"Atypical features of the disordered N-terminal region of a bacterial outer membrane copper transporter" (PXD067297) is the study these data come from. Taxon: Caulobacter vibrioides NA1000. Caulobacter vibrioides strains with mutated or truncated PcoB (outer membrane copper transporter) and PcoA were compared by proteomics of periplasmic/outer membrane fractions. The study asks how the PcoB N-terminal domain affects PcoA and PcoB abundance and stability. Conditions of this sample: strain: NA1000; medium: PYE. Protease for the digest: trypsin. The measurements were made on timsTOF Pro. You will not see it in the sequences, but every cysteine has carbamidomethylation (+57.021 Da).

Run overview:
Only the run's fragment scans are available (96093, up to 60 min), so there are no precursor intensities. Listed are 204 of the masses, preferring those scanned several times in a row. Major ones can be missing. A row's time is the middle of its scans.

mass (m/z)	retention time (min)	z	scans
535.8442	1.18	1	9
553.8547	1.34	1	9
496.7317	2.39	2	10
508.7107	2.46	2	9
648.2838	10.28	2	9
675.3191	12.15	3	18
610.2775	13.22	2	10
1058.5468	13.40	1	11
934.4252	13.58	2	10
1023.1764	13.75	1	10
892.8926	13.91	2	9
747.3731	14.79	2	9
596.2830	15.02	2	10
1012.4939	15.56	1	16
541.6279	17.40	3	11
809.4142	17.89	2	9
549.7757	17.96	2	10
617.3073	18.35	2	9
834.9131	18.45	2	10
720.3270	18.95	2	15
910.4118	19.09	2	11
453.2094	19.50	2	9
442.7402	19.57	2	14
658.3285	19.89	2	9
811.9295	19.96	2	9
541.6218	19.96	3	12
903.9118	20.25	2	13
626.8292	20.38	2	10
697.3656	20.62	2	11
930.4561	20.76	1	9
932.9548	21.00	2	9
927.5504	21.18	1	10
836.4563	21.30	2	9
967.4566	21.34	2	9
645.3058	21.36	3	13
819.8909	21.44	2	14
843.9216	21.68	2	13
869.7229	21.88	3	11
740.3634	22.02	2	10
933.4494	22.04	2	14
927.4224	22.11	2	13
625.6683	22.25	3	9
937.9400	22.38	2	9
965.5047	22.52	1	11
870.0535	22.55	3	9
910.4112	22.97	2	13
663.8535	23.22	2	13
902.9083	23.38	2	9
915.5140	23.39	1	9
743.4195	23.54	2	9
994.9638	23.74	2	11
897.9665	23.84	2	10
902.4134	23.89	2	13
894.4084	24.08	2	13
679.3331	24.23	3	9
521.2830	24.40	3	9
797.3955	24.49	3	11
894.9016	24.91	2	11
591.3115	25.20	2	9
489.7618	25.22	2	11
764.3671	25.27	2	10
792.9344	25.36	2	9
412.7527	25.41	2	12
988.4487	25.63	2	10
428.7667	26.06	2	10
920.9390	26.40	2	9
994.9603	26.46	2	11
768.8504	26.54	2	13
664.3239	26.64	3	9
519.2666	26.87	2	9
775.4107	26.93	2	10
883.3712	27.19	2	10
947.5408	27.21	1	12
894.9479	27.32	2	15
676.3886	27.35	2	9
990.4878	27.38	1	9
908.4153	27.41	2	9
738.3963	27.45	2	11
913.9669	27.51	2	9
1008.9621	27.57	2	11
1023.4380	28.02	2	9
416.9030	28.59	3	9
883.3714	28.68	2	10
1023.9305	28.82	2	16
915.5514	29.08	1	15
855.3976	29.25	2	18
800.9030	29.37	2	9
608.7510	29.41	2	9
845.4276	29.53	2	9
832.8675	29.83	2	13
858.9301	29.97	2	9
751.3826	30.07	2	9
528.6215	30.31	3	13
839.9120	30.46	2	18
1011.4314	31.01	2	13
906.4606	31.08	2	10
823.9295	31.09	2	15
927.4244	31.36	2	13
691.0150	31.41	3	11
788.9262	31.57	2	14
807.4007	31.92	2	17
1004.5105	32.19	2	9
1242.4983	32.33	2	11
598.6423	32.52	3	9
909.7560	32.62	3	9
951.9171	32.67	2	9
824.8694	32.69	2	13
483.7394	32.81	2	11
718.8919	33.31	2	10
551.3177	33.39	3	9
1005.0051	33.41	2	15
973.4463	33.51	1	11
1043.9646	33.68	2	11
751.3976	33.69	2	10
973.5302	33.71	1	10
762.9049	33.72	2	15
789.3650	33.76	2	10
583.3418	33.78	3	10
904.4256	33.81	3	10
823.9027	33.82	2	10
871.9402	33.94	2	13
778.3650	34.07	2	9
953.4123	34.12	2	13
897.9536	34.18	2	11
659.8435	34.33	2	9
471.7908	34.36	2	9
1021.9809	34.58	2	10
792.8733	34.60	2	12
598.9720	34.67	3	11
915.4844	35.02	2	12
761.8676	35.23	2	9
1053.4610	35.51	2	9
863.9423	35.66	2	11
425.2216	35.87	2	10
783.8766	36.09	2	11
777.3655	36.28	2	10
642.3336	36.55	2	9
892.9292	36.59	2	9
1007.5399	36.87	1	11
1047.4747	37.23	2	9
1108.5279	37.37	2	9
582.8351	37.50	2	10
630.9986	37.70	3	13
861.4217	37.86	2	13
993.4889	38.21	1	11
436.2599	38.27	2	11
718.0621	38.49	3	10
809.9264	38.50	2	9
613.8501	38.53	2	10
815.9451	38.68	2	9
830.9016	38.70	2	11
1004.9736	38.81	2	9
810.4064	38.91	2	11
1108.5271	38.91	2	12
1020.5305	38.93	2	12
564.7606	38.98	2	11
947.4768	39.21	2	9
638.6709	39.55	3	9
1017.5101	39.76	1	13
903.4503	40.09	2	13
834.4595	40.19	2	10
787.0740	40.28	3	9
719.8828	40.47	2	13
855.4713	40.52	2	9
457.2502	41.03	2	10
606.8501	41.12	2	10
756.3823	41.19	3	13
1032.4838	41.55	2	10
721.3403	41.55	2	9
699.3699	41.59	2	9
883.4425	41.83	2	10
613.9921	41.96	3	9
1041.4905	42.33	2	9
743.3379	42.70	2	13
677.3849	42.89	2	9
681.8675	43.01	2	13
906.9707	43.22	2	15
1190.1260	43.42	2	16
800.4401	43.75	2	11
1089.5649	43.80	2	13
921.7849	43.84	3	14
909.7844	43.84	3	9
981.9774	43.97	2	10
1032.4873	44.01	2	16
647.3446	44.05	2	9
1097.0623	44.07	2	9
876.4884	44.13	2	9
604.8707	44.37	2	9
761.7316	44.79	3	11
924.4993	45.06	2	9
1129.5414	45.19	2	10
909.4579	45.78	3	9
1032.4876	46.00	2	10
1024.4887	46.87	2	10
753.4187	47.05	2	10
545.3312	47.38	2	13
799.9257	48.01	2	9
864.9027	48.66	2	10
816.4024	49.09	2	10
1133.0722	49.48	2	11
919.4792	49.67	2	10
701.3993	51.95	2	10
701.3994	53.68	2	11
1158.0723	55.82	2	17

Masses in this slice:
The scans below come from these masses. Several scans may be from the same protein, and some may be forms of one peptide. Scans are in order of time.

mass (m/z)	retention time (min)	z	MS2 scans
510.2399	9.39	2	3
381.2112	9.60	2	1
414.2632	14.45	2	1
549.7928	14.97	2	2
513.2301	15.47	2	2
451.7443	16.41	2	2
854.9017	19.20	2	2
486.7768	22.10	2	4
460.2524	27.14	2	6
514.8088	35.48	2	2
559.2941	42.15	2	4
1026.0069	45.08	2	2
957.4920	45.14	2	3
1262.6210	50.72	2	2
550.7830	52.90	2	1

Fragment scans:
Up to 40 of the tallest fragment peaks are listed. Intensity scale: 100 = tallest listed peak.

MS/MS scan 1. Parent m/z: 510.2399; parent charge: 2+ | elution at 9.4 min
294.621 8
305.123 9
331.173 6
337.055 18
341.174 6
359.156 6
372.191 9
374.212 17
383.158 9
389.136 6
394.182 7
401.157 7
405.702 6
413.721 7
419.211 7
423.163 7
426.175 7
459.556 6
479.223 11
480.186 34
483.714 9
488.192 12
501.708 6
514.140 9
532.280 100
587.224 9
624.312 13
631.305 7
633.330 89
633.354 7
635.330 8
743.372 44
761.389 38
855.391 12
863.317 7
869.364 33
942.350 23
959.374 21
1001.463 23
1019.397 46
Sequence: [Acetyl]-SEQTGTQAR
Match confidence: 98%
Assignments: 374.212 y3; 532.280 y5; 633.330 y6; 761.389 y7; 488.192 b4; 743.372 y7-H2O; 372.191 y7-H2O++; 359.156 a3

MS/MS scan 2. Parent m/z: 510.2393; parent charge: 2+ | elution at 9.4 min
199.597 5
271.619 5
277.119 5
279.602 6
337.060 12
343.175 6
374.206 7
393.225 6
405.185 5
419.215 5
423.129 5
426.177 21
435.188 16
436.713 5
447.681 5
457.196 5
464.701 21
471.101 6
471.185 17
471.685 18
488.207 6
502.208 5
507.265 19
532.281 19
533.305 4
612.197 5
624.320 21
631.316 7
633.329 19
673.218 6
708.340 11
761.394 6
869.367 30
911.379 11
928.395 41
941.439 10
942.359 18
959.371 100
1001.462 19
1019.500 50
Same precursor as scan 1 and at about the same time. The peaks in common include scan 1's y5, y6 and y7.
Sequence: [Acetyl]-SEQTGTQAR
Match confidence: 90%
Assignments: 532.281 y5; 633.329 y6; 761.394 y7; 488.207 b4; 436.713 y8-H2O++

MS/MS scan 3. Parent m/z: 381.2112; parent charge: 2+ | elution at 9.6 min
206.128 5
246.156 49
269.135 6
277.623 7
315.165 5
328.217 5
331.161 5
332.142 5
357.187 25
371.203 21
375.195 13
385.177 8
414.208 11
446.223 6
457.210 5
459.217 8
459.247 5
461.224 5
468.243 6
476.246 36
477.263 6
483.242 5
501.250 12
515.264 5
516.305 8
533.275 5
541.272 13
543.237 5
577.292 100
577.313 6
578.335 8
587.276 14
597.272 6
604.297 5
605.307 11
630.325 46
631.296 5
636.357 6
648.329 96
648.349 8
Sequence: LATTEAR
Match confidence: 99%
Assignments: 246.156 y2; 375.195 y3; 476.246 y4; 577.292 y5; 648.329 y6; 357.187 y3-H2O; 459.217 y4-NH3; 630.325 y6-H2O; 631.296 y6-NH3; 332.142 int TTE

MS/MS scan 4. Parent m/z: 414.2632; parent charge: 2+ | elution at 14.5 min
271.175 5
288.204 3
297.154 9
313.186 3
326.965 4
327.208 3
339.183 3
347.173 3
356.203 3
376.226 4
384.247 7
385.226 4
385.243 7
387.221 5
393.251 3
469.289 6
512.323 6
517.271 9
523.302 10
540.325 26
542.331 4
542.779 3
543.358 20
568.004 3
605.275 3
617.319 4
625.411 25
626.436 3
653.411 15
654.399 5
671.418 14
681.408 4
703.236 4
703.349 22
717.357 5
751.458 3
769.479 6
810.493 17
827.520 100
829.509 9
Sequence: RQAIALR
Match confidence: 99%
Assignments: 288.204 y2; 543.358 y5; 671.418 y6; 356.203 b3; 469.289 b4; 540.325 b5; 653.411 b6; 327.208 b6++; 271.175 y2-NH3; 654.399 y6-NH3; 339.183 b3-NH3; 523.302 b5-NH3; 625.411 a6; 827.520 p; 313.186 int QAI

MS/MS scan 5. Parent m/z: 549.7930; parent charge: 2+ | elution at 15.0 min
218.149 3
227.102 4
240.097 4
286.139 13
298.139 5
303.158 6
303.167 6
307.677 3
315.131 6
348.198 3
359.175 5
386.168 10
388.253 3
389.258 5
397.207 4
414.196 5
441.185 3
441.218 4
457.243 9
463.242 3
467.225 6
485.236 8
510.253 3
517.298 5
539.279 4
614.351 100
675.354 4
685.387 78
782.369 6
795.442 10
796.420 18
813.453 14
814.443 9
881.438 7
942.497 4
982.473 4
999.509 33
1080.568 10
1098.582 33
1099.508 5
Sequence: VGEQAPEAVAK
Match confidence: 99%
Assignments: 218.149 y2; 388.253 y4; 517.298 y5; 614.351 y6; 307.677 y6++; 685.387 y7; 813.453 y8; 942.497 y9; 999.509 y10; 286.139 b3; 414.196 b4; 485.236 b5; 782.369 b8; 881.438 b9; 795.442 y8-H2O; 796.420 y8-NH3; 463.242 y9-NH3++; 982.473 y10-NH3; 467.225 b5-H2O; 457.243 a5; 1098.582 p; 227.102 int PE; 298.139 int APE; 315.131 int GEQ; 386.168 int GEQA; 397.207 int PEAV

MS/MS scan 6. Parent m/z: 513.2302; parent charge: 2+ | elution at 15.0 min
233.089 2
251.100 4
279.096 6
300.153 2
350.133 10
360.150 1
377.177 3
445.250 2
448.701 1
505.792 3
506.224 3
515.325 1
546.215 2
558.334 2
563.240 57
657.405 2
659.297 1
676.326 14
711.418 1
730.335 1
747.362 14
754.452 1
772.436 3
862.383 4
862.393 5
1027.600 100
Sequence: YDAIGESDR
Match confidence: 99%
Assignments: 377.177 y3; 506.224 y4; 563.240 y5; 676.326 y6; 747.362 y7; 862.393 y8; 279.096 b2; 350.133 b3; 360.150 y3-NH3; 546.215 y5-NH3; 659.297 y6-NH3; 730.335 y7-NH3; 251.100 a2; 300.153 int DAI

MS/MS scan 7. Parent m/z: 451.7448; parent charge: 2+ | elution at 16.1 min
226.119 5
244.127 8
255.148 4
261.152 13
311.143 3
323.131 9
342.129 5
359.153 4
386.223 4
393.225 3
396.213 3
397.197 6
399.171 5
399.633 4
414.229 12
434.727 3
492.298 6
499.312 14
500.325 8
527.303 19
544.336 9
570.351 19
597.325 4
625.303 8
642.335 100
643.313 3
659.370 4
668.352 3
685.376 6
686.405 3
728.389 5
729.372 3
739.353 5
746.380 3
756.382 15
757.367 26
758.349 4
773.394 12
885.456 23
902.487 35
Sequence: RAWLDNK
Match confidence: 99%
Assignments: 261.152 y2; 746.380 y6; 414.229 b3; 527.303 b4; 642.335 b5; 756.382 b6; 244.127 y2-NH3; 359.153 y3-NH3; 396.213 b3-H2O; 397.197 b3-NH3; 255.148 b4-H2O++; 625.303 b5-NH3; 739.353 b6-NH3; 386.223 a3; 499.312 a4; 902.487 p

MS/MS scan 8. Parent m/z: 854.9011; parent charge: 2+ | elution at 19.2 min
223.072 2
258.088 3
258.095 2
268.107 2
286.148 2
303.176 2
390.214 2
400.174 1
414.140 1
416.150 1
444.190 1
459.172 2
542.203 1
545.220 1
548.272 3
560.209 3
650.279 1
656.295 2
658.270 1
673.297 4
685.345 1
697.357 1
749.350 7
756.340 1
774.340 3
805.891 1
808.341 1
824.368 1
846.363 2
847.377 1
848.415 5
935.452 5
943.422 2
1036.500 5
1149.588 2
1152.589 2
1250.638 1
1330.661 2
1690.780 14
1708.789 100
Sequence: CPNSTITSVSNSASQR
Match confidence: 99%
Assignments: 303.176 y2; 390.214 y3; 548.272 y5; 749.350 y7; 848.415 y8; 935.452 y9; 1036.500 y10; 1149.588 y11; 1250.638 y12; 258.088 b2; 459.172 b4; 560.209 b5; 673.297 b6; 774.340 b7; 286.148 y2-NH3; 542.203 b5-H2O; 756.340 b7-H2O; 943.422 b9-NH3; 1708.789 p

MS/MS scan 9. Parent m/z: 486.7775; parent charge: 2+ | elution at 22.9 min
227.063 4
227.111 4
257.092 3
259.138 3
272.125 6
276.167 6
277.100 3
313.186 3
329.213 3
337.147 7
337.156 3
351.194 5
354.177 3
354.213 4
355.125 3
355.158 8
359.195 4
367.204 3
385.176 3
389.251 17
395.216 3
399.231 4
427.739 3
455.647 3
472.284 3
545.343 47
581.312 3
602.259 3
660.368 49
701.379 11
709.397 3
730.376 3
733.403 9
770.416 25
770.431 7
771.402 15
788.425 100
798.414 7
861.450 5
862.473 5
Sequence: AIQDGVLTR
Match confidence: 99%
Assignments: 276.167 y2; 389.251 y3; 545.343 y5; 660.368 y6; 788.425 y7; 313.186 b3; 259.138 y2-NH3; 770.416 y7-H2O; 771.402 y7-NH3; 272.125 int DGV

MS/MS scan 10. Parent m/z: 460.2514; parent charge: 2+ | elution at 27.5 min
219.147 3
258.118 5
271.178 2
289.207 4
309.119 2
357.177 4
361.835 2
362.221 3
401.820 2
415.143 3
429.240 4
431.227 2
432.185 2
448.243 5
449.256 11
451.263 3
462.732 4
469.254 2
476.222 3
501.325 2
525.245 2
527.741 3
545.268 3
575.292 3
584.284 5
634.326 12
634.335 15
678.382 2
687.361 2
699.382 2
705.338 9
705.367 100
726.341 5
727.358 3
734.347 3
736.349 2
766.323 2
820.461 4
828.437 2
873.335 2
Sequence: TIAWSSVR
Match confidence: 90%
Assignments: 448.243 y4; 634.335 y5; 705.367 y6; 431.227 y4-NH3; 687.361 y6-H2O; 432.185 int AWSS

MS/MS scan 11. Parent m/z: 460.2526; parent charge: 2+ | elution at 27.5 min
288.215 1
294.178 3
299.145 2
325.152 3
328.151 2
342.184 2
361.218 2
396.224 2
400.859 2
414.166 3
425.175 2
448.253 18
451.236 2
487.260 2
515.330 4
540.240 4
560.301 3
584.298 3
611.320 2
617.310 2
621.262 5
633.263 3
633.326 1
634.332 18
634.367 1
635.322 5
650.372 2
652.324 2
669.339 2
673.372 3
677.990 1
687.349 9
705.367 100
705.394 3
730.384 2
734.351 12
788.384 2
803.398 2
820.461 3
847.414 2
The same precursor as scan 10 and at about the same time. The peaks in common include that scan's y4, y5 and y6.
Sequence: TIAWSSVR
Match confidence: 99%
Assignments: 361.218 y3; 448.253 y4; 634.332 y5; 705.367 y6; 617.310 y5-NH3; 687.349 y6-H2O

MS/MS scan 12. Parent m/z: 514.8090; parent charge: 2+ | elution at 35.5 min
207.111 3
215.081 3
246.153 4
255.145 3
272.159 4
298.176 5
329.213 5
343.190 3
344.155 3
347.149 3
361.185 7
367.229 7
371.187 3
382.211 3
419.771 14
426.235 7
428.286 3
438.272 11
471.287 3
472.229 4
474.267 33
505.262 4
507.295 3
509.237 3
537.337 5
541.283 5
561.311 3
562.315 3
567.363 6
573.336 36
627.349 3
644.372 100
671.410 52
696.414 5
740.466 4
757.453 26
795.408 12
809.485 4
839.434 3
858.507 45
Sequence: AVTLAVIDAR
Match confidence: 99%
Assignments: 246.153 y2; 361.185 y3; 474.267 y4; 573.336 y5; 644.372 y6; 757.453 y7; 858.507 y8; 272.159 b3; 344.155 y3-NH3; 627.349 y6-NH3; 367.229 b4-H2O; 438.272 b5-H2O; 537.337 b6-H2O

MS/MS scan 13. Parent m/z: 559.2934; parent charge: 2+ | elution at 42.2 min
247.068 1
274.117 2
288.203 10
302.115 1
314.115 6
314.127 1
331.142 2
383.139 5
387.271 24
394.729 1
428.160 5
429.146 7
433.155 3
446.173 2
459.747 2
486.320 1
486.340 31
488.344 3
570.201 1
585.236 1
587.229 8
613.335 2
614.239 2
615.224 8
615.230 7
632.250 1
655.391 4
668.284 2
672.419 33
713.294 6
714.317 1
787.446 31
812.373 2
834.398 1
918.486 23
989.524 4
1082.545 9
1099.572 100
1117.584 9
Sequence: QAMDWVVLR
Match confidence: 99%
Assignments: 288.203 y2; 387.271 y3; 486.340 y4; 672.419 y5; 787.446 y6; 918.486 y7; 459.747 y7++; 989.524 y8; 331.142 b3; 446.173 b4; 632.250 b5; 655.391 y5-NH3; 314.115 b3-NH3; 428.160 b4-H2O; 429.146 b4-NH3; 614.239 b5-H2O; 615.224 b5-NH3; 812.373 b7-H2O; 1117.584 p; 274.117 int DW-CO; 302.115 int DW; 433.155 int MDW

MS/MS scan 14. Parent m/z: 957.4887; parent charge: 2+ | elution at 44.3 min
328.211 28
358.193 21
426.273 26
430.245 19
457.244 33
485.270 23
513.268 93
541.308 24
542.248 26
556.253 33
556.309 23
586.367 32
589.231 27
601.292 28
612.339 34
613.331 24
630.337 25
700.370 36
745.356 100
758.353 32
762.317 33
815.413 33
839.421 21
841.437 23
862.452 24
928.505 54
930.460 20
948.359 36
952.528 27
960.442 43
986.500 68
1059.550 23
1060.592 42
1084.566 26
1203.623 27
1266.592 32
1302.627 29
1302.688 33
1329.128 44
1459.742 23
Sequence: AVADVGVSSAAGALDPTAWR
Match confidence: 90%
Assignments: 630.337 y5; 745.356 y6; 986.500 y9; 1302.627 y13; 513.268 b6; 612.339 b7; 841.437 y7-NH3; 839.421 b10-H2O; 485.270 a6

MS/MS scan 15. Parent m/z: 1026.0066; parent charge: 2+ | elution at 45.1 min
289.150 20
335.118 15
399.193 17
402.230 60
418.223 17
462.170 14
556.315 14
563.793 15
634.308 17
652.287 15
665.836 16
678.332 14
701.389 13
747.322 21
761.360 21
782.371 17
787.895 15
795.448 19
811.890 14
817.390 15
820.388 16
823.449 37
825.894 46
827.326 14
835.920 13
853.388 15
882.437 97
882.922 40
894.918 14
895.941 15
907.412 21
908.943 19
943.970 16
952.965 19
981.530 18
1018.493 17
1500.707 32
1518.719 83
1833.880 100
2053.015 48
Sequence: ALMHSLGLSAYSGETMLAAQ
Match confidence: 90%
Assignments: 289.150 y3; 402.230 y4; 820.388 y8; 907.412 y9; 823.449 b8; 981.530 b10; 1518.719 b15; 1833.880 b18; 952.965 b19++; 563.793 b11-H2O++; 1500.707 b15-H2O; 943.970 b19-H2O++; 795.448 a8

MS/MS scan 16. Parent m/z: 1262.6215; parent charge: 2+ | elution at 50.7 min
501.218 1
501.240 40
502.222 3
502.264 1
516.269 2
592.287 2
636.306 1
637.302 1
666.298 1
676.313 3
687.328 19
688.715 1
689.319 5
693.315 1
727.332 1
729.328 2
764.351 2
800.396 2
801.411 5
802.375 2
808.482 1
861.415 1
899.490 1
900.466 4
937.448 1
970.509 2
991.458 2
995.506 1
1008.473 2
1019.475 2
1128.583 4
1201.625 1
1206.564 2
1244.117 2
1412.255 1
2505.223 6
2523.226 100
Sequence: unknown

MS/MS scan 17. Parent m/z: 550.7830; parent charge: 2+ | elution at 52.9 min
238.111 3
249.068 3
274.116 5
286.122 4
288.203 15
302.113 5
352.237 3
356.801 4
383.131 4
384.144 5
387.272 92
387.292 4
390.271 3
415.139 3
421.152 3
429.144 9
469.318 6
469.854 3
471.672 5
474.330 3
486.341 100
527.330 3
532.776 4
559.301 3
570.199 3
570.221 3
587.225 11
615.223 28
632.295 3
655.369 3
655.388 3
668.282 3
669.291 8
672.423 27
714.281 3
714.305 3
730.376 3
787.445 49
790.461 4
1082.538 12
Against scan 13, the neutral mass is about 17.02 Da lighter. The peaks in common include scan 13's y2, y3, y4, y5 and y6. Shifted by that mass: scan 13's b4 to 429.144, b5 to 615.223.
Sequence: [Gln->pyro-Glu]-QAMDWVVLR
Match confidence: 99%
Assignments: 288.203 y2; 387.272 y3; 486.341 y4; 672.423 y5; 787.445 y6; 429.144 b4; 615.223 b5; 469.318 y4-NH3; 655.388 y5-NH3; 286.122 a3; 587.225 a5; 274.116 int DW-CO; 302.113 int DW

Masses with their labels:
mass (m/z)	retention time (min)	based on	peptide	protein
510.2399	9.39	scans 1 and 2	[Acetyl]-SEQTGTQAR	Uncharacterized protein (A0A0H3CA47)
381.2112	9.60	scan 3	LATTEAR	mipZ
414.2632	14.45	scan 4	RQAIALR	Uncharacterized protein (A0A0H3CA47)
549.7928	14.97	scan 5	VGEQAPEAVAK	DUF4136 domain-containing protein (A0A0H3CCA5)
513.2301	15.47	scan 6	YDAIGESDR	Methyltransferase (A0A0H3CA74)
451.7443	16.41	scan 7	RAWLDNK	mipZ
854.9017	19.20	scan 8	CPNSTITSVSNSASQR	Cyclopropane fatty acid synthase-like protein (A0A0H3CCT6)
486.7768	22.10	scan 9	AIQDGVLTR	DUF4136 domain-containing protein (A0A0H3CCA5)
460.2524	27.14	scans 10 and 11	TIAWSSVR	DUF4136 domain-containing protein (A0A0H3CCA5)
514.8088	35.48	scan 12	AVTLAVIDAR	DUF4136 domain-containing protein (A0A0H3CCA5)
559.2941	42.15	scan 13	QAMDWVVLR	mipZ
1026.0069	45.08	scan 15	ALMHSLGLSAYSGETMLAAQ	mipZ
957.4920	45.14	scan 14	AVADVGVSSAAGALDPTAWR	DUF4136 domain-containing protein (A0A0H3CCA5)
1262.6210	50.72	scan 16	unlabelled	-
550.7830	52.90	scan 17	[Gln->pyro-Glu]-QAMDWVVLR	mipZ

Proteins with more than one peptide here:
- Scans 1, 2 and 4: 2 peptides of Uncharacterized protein (CCNA_02317, A0A0H3CA47). These scans cover residues 2-17 of its 145 residues.
- Scans 3, 7, 13, 15 and 17: 4 peptides of Division plane positioning ATPase MipZ (mipZ, A0A0H3CA70). These scans cover residues 56-62, 177-185, 188-194 and 259-278 of its 278 residues.
- Scans 5, 9, 10, 11, 12 and 14: 5 peptides of DUF4136 domain-containing protein (CCNA_03437, A0A0H3CCA5). These scans cover residues 54-62, 83-102, 122-131 and 135-153 of its 165 residues.